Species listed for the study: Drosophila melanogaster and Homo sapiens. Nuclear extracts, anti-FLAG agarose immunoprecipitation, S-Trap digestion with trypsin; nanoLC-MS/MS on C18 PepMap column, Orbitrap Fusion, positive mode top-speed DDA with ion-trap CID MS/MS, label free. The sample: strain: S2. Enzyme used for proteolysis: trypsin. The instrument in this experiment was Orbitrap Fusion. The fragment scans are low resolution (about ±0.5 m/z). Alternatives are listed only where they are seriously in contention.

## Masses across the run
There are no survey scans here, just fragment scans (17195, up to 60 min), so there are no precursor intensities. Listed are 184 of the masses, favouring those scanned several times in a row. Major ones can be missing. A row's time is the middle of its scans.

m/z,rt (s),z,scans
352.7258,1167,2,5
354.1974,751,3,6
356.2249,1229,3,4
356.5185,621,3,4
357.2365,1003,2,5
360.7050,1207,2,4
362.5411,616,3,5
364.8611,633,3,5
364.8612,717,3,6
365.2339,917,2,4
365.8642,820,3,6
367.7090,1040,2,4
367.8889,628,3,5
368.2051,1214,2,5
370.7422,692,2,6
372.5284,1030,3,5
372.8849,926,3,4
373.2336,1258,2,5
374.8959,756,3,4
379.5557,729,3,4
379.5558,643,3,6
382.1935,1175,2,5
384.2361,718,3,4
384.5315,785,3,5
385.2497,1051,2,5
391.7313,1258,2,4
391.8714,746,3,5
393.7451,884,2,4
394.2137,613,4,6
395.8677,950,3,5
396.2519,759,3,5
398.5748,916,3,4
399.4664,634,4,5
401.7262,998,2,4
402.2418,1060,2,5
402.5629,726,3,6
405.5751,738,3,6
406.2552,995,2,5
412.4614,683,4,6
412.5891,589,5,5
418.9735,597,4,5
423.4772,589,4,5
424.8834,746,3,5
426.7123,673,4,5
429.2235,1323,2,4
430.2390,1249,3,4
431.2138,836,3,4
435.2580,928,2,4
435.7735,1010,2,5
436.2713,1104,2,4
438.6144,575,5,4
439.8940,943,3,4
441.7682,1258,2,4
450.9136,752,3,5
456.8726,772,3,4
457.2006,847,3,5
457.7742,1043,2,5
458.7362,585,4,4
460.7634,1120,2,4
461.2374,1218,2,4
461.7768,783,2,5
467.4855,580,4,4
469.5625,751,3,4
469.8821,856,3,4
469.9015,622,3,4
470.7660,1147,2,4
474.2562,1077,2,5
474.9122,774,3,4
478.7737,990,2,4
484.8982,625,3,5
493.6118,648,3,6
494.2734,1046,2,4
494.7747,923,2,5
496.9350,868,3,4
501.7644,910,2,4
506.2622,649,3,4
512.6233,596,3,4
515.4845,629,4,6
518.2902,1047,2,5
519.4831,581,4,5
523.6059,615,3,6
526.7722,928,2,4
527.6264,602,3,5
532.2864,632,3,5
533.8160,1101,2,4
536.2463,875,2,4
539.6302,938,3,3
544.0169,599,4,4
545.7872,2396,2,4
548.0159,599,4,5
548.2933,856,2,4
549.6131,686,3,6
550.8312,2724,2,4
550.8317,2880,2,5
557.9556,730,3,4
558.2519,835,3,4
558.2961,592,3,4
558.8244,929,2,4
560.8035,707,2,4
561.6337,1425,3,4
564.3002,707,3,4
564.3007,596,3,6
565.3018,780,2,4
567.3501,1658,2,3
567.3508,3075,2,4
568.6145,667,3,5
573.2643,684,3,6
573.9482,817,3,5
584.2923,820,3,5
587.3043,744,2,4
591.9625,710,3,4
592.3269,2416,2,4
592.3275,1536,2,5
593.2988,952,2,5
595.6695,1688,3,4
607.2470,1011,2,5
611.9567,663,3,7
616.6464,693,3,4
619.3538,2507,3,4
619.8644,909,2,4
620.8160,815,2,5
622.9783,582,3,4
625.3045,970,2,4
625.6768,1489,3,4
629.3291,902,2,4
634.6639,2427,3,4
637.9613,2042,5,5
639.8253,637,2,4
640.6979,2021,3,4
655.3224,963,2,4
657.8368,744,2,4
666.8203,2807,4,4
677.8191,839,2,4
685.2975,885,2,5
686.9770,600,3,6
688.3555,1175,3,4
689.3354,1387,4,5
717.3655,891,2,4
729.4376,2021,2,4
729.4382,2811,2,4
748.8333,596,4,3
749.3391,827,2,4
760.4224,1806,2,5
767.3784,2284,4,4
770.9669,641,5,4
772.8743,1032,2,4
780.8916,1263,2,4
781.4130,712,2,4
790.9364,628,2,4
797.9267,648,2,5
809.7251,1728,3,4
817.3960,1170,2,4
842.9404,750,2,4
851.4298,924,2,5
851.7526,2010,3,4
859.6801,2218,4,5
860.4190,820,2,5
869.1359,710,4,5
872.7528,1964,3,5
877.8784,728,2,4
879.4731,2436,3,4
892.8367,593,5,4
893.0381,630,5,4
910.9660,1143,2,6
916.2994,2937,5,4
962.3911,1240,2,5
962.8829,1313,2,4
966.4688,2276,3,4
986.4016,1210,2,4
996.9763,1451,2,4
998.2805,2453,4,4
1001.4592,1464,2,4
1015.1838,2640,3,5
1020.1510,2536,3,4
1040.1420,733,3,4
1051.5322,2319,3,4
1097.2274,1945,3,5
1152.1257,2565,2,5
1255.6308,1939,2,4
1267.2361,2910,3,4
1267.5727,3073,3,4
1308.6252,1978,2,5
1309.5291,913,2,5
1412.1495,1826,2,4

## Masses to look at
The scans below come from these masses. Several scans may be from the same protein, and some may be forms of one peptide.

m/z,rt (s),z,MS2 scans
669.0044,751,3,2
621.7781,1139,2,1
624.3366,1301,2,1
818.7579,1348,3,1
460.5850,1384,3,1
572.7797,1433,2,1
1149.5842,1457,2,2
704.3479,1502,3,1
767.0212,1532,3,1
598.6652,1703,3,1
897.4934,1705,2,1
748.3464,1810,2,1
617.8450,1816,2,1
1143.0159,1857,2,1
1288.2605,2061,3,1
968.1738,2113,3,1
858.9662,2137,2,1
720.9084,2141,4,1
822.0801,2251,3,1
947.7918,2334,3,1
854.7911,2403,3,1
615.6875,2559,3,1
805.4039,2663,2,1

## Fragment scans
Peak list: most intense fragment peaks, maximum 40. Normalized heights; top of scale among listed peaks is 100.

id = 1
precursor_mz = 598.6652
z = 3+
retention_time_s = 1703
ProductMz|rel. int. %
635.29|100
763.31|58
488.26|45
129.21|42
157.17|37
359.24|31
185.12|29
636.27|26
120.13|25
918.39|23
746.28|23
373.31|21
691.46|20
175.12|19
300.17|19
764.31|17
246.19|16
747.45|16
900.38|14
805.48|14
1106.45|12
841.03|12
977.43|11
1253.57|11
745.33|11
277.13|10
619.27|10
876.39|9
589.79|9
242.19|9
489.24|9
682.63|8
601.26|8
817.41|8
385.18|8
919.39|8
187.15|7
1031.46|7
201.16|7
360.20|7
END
Best candidate: LADIKFETLQFEIAR
How sure: 99%
Matched peaks: 120.13 is immonium F, 157.17 is a2, 175.12 is y1, 185.12 is b2, 246.19 is y2, 300.17 is b3, 359.24 is y3, 360.20 is y3 isotope, 385.18 is a4, 488.26 is y4, 635.29 is y5, 636.27 is y5 isotope, 691.46 is y11 2+, 745.33 is y6-H2O, 746.28 is y6-NH3, 763.31 is y6, 764.31 is y6 isotope, 805.48 is y13 2+, 817.41 is b7, 841.03 is y14 2+, 876.39 is y7, 900.38 is b8-H2O, 918.39 is b8, 919.39 is b8 isotope, 977.43 is y8, 1031.46 is b9, 1106.45 is y9, 1253.57 is y10

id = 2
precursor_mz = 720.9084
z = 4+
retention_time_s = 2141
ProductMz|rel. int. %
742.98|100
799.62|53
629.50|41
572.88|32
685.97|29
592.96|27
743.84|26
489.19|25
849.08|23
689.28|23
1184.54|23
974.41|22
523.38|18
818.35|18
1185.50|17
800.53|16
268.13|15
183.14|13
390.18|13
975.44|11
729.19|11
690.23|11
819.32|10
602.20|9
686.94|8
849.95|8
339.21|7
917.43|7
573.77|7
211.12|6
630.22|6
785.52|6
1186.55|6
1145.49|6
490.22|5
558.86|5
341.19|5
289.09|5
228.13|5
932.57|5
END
Best candidate: GLVIDHC[Carbamidomethyl]HLVILNIVPLGVESLVTNR
How sure: 99%
Matched peaks: 289.09 is y2, 390.18 is y3, 489.19 is y4, 490.22 is y4 isotope, 523.38 is b9 2+, 572.88 is b10 2+, 602.20 is y5, 629.50 is b11 2+, 685.97 is b12 2+, 689.28 is y6, 690.23 is y6 isotope, 742.98 is b13 2+, 799.62 is b14 2+, 818.35 is y7, 819.32 is y7 isotope, 849.08 is b15 2+, 917.43 is y8, 974.41 is y9, 975.44 is y9 isotope, 1184.54 is y11, 1185.50 is y11 isotope

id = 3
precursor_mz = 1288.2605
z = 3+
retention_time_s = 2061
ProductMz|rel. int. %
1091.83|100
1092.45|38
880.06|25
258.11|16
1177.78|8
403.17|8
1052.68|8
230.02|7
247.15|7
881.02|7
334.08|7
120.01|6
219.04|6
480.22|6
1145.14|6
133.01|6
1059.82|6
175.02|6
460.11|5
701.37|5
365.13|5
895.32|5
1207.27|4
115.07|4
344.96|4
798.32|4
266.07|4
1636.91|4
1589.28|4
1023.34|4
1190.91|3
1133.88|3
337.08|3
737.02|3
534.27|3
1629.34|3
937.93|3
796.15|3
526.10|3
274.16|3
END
Best candidate: FVSPC[Carbamidomethyl]PPAVDAPMDDYVKDPMEHQLQVFMDEVR
How sure: 90%
Matched peaks: 175.02 is y1, 219.04 is a2, 247.15 is b2, 274.16 is y2, 334.08 is b3, 403.17 is y3, 796.15 is y6, 880.06 is y14 2+, 895.32 is y7, 1023.34 is y8, 1091.83 is y28 3+, 1092.45 is b20-H2O 2+, 1636.91 is y28 2+

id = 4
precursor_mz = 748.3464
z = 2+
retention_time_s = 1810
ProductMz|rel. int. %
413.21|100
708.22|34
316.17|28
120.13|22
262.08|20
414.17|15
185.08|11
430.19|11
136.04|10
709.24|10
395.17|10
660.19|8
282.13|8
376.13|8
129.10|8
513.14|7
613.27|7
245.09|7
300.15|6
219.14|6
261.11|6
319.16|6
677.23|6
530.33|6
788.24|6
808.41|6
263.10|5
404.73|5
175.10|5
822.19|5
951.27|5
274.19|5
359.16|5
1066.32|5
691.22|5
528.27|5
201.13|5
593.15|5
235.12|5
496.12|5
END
Best candidate: FNNPGFQYDPPSL
How sure: 99%
Matched peaks: 136.04 is immonium Y, 201.13 is y2-H2O, 219.14 is y2, 245.09 is b2-NH3, 262.08 is b2, 316.17 is y3, 359.16 is b3-NH3, 376.13 is b3, 395.17 is y4-H2O, 413.21 is y4, 414.17 is y4 isotope, 513.14 is b5-NH3, 528.27 is y5, 530.33 is b5, 660.19 is b6-NH3, 677.23 is b6, 691.22 is y6, 788.24 is b7-NH3, 1066.32 is b9-NH3

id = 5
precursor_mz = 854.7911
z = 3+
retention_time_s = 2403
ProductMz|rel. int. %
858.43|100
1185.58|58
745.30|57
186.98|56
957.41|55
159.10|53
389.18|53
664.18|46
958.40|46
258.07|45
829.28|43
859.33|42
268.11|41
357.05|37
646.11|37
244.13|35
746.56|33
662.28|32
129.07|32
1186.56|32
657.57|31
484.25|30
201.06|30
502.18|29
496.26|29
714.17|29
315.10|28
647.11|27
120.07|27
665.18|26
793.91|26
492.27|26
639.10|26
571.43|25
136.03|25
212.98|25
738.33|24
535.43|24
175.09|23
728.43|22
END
Best candidate: SVAENYPLTTTTVDLVINEIIEK
How sure: 90%
Matched peaks: 129.07 is y1-H2O, 136.03 is immonium Y, 159.10 is a2, 186.98 is b2, 258.07 is b3, 389.18 is y3, 502.18 is y4, 664.18 is b6, 665.18 is b6 isotope, 738.33 is b14-H2O 2+ or b14-NH3 2+, 745.30 is y6, 746.56 is b14 2+, 858.43 is y7, 859.33 is y7 isotope, 1185.58 is y10, 1186.56 is y10 isotope

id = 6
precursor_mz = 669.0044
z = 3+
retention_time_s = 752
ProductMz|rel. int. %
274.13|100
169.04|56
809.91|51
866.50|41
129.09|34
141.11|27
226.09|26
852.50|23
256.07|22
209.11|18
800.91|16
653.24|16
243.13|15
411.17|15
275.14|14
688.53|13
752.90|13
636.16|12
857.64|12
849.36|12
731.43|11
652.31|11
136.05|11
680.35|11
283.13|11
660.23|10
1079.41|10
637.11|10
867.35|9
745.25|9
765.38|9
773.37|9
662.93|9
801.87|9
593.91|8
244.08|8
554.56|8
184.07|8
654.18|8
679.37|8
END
Best candidate: NKPGQQPEKPAAEENLPAS
How sure: 90%
Matched peaks: 226.09 is b2-NH3, 243.13 is b2, 256.07 is y3-H2O, 274.13 is y3, 653.24 is b6, 654.18 is b6 isotope, 679.37 is b13-H2O 2+, 688.53 is b13 2+, 752.90 is b14 2+, 800.91 is b15-H2O 2+, 809.91 is b15 2+, 857.64 is b16-H2O 2+, 866.50 is b16 2+

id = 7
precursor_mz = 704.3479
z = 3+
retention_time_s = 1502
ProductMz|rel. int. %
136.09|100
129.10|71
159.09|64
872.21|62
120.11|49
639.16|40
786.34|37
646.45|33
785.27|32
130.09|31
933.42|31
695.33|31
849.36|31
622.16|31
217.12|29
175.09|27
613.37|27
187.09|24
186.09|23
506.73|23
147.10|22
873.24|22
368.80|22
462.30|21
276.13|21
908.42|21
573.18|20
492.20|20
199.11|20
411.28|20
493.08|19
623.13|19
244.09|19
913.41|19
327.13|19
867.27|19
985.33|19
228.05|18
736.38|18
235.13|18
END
Best candidate: ILHQFPLYNISYC[Carbamidomethyl]ADEK
How sure: 99%
Matched peaks: 120.11 is immonium F, 129.10 is y1-H2O, 136.09 is immonium Y, 147.10 is y1, 199.11 is a2, 276.13 is y2, 368.80 is b6 2+, 462.30 is y4, 492.20 is b4, 506.73 is b8 2+, 622.16 is y5, 639.16 is b5, 736.38 is b6, 785.27 is y6, 849.36 is b7, 872.21 is y7, 873.24 is y7 isotope, 985.33 is y8

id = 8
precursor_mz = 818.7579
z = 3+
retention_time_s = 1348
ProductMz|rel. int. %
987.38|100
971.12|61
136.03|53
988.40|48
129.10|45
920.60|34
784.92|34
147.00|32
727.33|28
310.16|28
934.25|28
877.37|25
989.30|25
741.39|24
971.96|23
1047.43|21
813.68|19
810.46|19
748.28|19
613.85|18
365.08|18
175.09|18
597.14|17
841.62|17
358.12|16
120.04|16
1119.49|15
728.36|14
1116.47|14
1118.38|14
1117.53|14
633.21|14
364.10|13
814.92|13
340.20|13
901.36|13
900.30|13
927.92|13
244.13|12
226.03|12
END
Best candidate: EPSSLTSALSSSDAQQIAHQLKR
How sure: 90%
Matched peaks: 175.09 is y1, 597.14 is y10 2+ or b6-H2O, 741.39 is y13 2+, 784.92 is y14 2+, 841.62 is y15 2+, 877.37 is y16 2+, 920.60 is y17 2+, 971.12 is y18 2+

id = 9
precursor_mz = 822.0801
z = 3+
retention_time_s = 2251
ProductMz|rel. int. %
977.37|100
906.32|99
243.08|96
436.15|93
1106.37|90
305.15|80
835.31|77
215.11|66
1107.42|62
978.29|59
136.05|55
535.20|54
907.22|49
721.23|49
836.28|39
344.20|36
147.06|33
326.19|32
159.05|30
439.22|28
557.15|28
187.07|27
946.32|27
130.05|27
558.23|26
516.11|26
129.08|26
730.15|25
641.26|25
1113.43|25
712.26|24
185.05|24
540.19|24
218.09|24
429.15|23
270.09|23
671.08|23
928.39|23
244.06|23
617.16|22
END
Best candidate: LETLTTASEIDALEAANWVMSAK
How sure: 99%
Matched peaks: 129.08 is y1-H2O, 130.05 is y1-NH3, 147.06 is y1, 159.05 is immonium W, 215.11 is a2, 218.09 is y2, 243.08 is b2, 305.15 is y3, 344.20 is b3, 429.15 is a4, 436.15 is y4, 439.22 is b4-H2O, 535.20 is y5, 540.19 is b5-H2O, 641.26 is b6-H2O, 712.26 is b7-H2O, 721.23 is y6, 835.31 is y7, 836.28 is y7 isotope, 906.32 is y8, 907.22 is y8 isotope, 928.39 is b9-H2O, 946.32 is b9, 977.37 is y9, 978.29 is y9 isotope, 1106.37 is y10, 1107.42 is y10 isotope

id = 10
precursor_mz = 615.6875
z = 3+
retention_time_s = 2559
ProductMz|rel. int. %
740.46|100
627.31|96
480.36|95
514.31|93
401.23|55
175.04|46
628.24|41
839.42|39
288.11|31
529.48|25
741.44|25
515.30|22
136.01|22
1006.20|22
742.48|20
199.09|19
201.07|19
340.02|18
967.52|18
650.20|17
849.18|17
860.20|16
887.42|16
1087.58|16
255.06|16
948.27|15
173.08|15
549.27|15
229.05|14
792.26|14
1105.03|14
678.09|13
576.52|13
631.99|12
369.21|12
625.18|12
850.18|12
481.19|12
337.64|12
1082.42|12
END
Best candidate: LSYGGGDLDQVLLLLLR
How sure: 99%
Matched peaks: 136.01 is immonium Y, 173.08 is a2, 175.04 is y1, 201.07 is b2, 288.11 is y2, 401.23 is y3, 514.31 is y4, 515.30 is y4 isotope, 627.31 is y5, 628.24 is y5 isotope, 650.20 is b7, 740.46 is y6, 839.42 is y7, 967.52 is y8

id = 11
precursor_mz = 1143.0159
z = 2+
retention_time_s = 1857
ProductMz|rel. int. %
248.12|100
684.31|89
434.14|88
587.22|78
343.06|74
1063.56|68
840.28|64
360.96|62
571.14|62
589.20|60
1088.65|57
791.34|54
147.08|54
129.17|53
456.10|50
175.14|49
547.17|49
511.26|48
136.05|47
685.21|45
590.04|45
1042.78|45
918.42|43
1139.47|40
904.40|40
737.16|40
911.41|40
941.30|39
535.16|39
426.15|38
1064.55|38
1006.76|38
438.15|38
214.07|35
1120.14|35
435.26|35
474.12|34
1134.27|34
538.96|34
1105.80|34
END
Best candidate: SGSELDFYIDDDMIHIADTK
How sure: 90%
Matched peaks: 136.05 is immonium Y, 147.08 is y1, 214.07 is b3-H2O, 248.12 is y2, 343.06 is b4-H2O, 360.96 is b4, 434.14 is y4, 435.26 is y4 isotope, 474.12 is b5, 547.17 is y5, 571.14 is b6-H2O, 589.20 is b6, 684.31 is y6, 685.21 is y6 isotope, 1134.27 is prec-H2O 2+

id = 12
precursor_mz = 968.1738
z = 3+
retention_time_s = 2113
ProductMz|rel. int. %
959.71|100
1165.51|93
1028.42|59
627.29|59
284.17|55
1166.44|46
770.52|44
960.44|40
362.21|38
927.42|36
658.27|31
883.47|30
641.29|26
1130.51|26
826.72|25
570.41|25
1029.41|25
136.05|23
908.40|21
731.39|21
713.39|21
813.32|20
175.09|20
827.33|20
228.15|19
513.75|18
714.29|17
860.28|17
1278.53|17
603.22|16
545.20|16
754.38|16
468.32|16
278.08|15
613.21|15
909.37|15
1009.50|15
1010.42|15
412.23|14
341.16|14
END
Best candidate: QVIALNNC[Carbamidomethyl]LLALYTNAGDQVQQLSQK
How sure: 90%
Matched peaks: 136.05 is immonium Y, 228.15 is b2, 341.16 is b3, 362.21 is y3, 412.23 is b4, 513.75 is b9 2+, 570.41 is b10 2+, 603.22 is y5, 658.27 is y12 2+, 713.39 is y6-H2O, 731.39 is y6, 813.32 is y7-NH3, 1009.50 is b9-NH3, 1130.51 is y10

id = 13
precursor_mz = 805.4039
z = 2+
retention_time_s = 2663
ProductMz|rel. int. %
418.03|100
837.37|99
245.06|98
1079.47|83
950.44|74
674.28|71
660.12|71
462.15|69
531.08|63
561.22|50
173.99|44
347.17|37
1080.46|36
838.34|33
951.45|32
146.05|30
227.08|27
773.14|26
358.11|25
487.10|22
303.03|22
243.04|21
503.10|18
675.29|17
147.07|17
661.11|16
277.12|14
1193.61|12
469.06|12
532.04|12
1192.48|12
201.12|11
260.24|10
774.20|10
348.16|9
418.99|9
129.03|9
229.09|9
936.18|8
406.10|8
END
Best candidate: [Acetyl]-MEDLELYLVDSLK
How sure: 99%
Matched peaks: 129.03 is y1-H2O, 146.05 is a1, 173.99 is b1, 243.04 is y2-NH3, 260.24 is y2, 303.03 is b2, 347.17 is y3, 418.03 is b3, 418.99 is b3 isotope, 462.15 is y4, 503.10 is a4, 531.08 is b4, 532.04 is b4 isotope, 561.22 is y5, 660.12 is b5, 661.11 is b5 isotope, 674.28 is y6, 675.29 is y6 isotope, 773.14 is b6, 774.20 is b6 isotope, 837.37 is y7, 838.34 is y7 isotope, 936.18 is b7, 950.44 is y8, 951.45 is y8 isotope, 1079.47 is y9, 1080.46 is y9 isotope, 1192.48 is y10

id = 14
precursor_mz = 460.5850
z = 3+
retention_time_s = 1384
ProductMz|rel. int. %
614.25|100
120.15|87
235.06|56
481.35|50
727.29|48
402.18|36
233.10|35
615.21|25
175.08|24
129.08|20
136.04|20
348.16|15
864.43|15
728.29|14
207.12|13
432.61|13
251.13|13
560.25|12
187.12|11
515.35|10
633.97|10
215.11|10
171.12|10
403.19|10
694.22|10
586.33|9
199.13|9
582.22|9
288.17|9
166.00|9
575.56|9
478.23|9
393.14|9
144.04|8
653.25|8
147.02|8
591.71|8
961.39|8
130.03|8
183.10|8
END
Best candidate: LFSAPHLPDLNR
How sure: 99%
Matched peaks: 120.15 is immonium F, 175.08 is y1, 233.10 is a2, 348.16 is b3, 402.18 is y3, 403.19 is y3 isotope, 432.61 is y7 2+ or b8 2+, 481.35 is y8 2+, 560.25 is y10 2+, 614.25 is y5, 615.21 is y5 isotope, 633.97 is y11 2+, 653.25 is b6, 727.29 is y6, 728.29 is y6 isotope, 864.43 is y7, 961.39 is y8

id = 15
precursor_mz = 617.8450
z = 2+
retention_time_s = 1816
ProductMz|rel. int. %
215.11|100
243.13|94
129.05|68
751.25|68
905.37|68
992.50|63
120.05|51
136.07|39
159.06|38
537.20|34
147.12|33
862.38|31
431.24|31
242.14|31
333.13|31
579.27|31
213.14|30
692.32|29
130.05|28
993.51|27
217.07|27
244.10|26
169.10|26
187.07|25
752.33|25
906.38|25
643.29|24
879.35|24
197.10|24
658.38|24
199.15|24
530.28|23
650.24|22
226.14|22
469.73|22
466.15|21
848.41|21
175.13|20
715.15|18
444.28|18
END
Best candidate: LELQTLGFWK
How sure: 99%
Matched peaks: 120.05 is immonium F, 129.05 is y1-H2O, 147.12 is y1, 159.06 is immonium W, 215.11 is a2, 243.13 is b2, 333.13 is y2, 466.15 is b4-H2O, 537.20 is y4, 650.24 is y5, 751.25 is y6, 752.33 is y6 isotope, 879.35 is y7, 992.50 is y8, 993.51 is y8 isotope

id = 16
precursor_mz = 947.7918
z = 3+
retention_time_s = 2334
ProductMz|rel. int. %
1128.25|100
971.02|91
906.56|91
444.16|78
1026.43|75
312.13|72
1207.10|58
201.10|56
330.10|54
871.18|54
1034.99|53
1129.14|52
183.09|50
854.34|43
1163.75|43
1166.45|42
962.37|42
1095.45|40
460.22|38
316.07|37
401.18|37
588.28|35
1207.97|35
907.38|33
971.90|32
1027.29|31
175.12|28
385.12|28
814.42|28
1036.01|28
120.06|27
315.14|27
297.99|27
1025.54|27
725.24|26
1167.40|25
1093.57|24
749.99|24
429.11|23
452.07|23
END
Best candidate: LSEVSAWQEAIENSMAQLEHQWVR
How sure: 99%
Matched peaks: 175.12 is y1, 183.09 is b2-H2O, 201.10 is b2, 312.13 is b3-H2O, 330.10 is b3, 429.11 is b4, 460.22 is y3, 588.28 is y4, 725.24 is y5, 749.99 is y12 2+, 814.42 is y13 2+, 854.34 is y6, 871.18 is y14 2+, 906.56 is y15 2+, 971.02 is y16 2+, 1034.99 is y17 2+, 1095.45 is y8, 1128.25 is y18 2+, 1163.75 is y19 2+, 1166.45 is y9, 1167.40 is y9 isotope, 1207.10 is y20 2+

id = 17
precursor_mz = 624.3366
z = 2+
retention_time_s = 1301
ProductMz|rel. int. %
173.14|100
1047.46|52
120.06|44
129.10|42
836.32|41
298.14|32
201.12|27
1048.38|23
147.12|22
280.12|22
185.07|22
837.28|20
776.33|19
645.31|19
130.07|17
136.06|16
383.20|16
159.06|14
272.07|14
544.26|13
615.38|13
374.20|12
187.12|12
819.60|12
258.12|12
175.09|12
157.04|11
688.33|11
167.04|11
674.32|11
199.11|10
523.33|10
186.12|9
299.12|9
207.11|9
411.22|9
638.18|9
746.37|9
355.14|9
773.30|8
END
Best candidate: TVGDVMTGIVQK
How sure: 95%
Matched peaks: 129.10 is y1-H2O, 147.12 is y1, 173.14 is a2, 201.12 is b2, 258.12 is b3, 355.14 is b4-H2O, 374.20 is y3, 544.26 is y5, 615.38 is prec-H2O 2+, 645.31 is y6, 776.33 is y7, 1047.46 is y10, 1048.38 is y10 isotope

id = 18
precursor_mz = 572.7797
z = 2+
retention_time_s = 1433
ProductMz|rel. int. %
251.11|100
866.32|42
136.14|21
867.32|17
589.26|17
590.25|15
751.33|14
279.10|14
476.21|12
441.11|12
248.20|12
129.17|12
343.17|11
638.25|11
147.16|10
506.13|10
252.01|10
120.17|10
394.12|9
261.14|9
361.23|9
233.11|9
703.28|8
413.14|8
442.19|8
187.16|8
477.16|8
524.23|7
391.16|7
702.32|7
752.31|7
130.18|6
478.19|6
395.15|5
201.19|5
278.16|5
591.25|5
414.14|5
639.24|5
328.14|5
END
Best candidate: DYDLNYLTK
How sure: 99%
Matched peaks: 129.17 is y1-H2O, 136.14 is immonium Y, 147.16 is y1, 248.20 is y2, 251.11 is a2, 261.14 is b2-H2O, 279.10 is b2, 343.17 is y3-H2O, 361.23 is y3, 394.12 is b3, 524.23 is y4, 638.25 is y5, 639.24 is y5 isotope, 751.33 is y6, 752.31 is y6 isotope, 866.32 is y7, 867.32 is y7 isotope

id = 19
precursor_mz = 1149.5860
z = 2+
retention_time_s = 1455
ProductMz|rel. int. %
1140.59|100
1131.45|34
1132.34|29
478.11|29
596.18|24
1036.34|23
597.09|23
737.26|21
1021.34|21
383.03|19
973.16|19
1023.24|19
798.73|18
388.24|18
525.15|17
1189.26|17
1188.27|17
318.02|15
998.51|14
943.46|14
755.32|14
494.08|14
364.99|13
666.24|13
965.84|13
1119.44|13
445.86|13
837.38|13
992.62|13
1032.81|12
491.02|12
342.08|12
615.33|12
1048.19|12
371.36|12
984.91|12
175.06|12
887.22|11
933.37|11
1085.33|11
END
Best candidate: EPSSLTSALSSSDAQQIAHQLK
How sure: 99%
Matched peaks: 383.03 is b4-H2O, 388.24 is y3, 525.15 is y4, 596.18 is y5, 615.33 is b6, 755.32 is b8-H2O, 798.73 is y15 2+, 837.38 is y7, 973.16 is b10, 1036.34 is y9 or y20 2+, 1119.44 is a12, 1140.59 is prec-H2O 2+

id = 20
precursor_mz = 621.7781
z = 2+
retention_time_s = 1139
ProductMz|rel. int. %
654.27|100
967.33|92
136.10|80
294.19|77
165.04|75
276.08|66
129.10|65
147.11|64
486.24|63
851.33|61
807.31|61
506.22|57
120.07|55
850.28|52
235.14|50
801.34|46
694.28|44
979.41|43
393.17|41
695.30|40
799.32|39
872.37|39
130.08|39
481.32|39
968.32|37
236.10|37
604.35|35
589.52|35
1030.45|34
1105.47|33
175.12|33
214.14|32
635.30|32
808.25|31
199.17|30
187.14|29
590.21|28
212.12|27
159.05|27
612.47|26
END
Best candidate: M[Oxidation]QC[Carbamidomethyl]GDLEVFK
How sure: 99%
Matched peaks: 129.10 is y1-H2O, 147.11 is y1, 276.08 is b2, 294.19 is y2, 393.17 is y3, 590.21 is b5-H2O, 612.47 is prec-H2O 2+, 635.30 is y5, 807.31 is y7, 808.25 is y7 isotope, 850.28 is b7, 967.33 is y8, 968.32 is y8 isotope

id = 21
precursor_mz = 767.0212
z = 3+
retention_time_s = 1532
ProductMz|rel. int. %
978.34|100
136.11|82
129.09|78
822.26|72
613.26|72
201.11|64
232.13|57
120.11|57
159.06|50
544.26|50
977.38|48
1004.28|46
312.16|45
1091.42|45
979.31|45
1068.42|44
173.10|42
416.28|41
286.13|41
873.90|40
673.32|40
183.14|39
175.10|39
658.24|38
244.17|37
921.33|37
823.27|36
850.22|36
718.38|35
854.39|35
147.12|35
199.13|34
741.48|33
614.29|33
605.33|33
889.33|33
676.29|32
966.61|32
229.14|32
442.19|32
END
Best candidate: ATGEAFVQFESQDDTEQALGR
How sure: 90%
Matched peaks: 120.11 is immonium F, 173.10 is b2, 175.10 is y1, 232.13 is y2, 416.28 is y4, 544.26 is y5, 673.32 is y6, 676.29 is b7, 889.33 is y8, 978.34 is b18 2+

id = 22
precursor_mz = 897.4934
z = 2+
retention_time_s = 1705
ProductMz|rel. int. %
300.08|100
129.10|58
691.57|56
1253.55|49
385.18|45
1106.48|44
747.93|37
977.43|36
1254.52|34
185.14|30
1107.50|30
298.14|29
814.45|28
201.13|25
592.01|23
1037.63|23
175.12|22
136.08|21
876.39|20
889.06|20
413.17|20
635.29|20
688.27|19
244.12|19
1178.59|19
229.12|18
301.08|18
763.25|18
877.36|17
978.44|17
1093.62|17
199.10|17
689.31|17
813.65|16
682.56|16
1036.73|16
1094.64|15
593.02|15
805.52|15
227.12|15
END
The same neutral mass as scan 1, in a different charge state and at about the same time. Shared peaks include that scan's y5, y6, y7, y8, y9, y10, y11 2+ and y13 2+.
Best candidate: LADIKFETLQFEIAR
How sure: 99%
Matched peaks: 175.12 is y1, 185.14 is b2, 229.12 is y2-NH3, 300.08 is b3, 385.18 is a4, 413.17 is b4, 635.29 is y5, 688.27 is b6, 691.57 is y11 2+, 747.93 is y12 2+, 763.25 is y6, 805.52 is y13 2+, 876.39 is y7, 977.43 is y8, 978.44 is y8 isotope, 1106.48 is y9, 1107.50 is y9 isotope, 1253.55 is y10, 1254.52 is y10 isotope

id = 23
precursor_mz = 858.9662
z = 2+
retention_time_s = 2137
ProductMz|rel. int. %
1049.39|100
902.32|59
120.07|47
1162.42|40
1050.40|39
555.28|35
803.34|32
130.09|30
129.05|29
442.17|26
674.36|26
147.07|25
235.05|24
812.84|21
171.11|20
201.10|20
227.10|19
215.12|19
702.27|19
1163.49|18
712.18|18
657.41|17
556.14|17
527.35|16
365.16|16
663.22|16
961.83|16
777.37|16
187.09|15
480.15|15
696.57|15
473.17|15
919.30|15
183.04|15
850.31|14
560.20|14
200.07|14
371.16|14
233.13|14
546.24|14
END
Best candidate: GLEAALIFVENSGLAGR
How sure: 99%
Matched peaks: 120.07 is immonium F, 171.11 is b2, 215.12 is y2-NH3, 371.16 is b4, 442.17 is b5, 473.17 is y5, 527.35 is a6, 555.28 is b6, 556.14 is b6 isotope, 560.20 is y6, 657.41 is y7-NH3, 674.36 is y7, 803.34 is y8, 902.32 is y9, 1049.39 is y10, 1050.40 is y10 isotope, 1162.42 is y11, 1163.49 is y11 isotope

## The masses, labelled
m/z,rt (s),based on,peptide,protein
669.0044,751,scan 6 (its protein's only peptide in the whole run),NKPGQQPEKPAAEENLPAS,RE65722p (Q6NNC7) (rests on one peptide)
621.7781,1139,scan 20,M[Oxidation]QC[Carbamidomethyl]GDLEVFK,eIF3l
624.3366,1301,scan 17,TVGDVMTGIVQK,msps
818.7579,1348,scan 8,EPSSLTSALSSSDAQQIAHQLKR,prod
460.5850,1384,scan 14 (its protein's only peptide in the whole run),LFSAPHLPDLNR,Upf1 (rests on one peptide)
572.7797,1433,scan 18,DYDLNYLTK,prod
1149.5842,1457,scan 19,EPSSLTSALSSSDAQQIAHQLK,prod
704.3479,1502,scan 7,ILHQFPLYNISYC[Carbamidomethyl]ADEK,ced-6
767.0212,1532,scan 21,ATGEAFVQFESQDDTEQALGR,glo
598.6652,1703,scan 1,LADIKFETLQFEIAR,prod
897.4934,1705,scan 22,LADIKFETLQFEIAR,prod
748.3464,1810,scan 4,FNNPGFQYDPPSL,prod
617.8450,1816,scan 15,LELQTLGFWK,4E-T
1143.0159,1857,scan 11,SGSELDFYIDDDMIHIADTK,eIF3l
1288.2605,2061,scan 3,FVSPC[Carbamidomethyl]PPAVDAPMDDYVKDPMEHQLQVFMDEVR,eIF3l
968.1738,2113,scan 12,QVIALNNC[Carbamidomethyl]LLALYTNAGDQVQQLSQK,Srp72
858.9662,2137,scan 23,GLEAALIFVENSGLAGR,msps
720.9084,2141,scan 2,GLVIDHC[Carbamidomethyl]HLVILNIVPLGVESLVTNR,Asun
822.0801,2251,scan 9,LETLTTASEIDALEAANWVMSAK,Srp72
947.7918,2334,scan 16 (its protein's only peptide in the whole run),LSEVSAWQEAIENSMAQLEHQWVR,BCAS2 (rests on one peptide)
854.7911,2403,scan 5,SVAENYPLTTTTVDLVINEIIEK,msps
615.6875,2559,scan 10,LSYGGGDLDQVLLLLLR,Arp8
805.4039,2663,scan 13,[Acetyl]-MEDLELYLVDSLK,SD08037p (Q960C1)

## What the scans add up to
- Scans 1, 4, 8, 18, 19 and 22: 5 peptides of Regulatory protein zeste (prod, Q7JNE1). These scans cover residues 38-46, 294-331 and 334-346 of its 346 residues.
- Scans 3, 11 and 20: 3 peptides of Eukaryotic translation initiation factor 3 subunit L (eIF3l, Q9VTU4). These scans cover residues 373-382, 392-424 and 492-511 of its 539 residues.
- Scans 5, 17 and 23: 3 peptides of Protein mini spindles (msps, Q9VEZ3). These scans cover residues 68-96 and 662-684 of its 2042 residues.
- Scans 9 and 12: 2 peptides of Signal recognition particle subunit SRP72 (Srp72, Q5BHY9). These scans cover residues 297-322 and 503-525 of its 650 residues.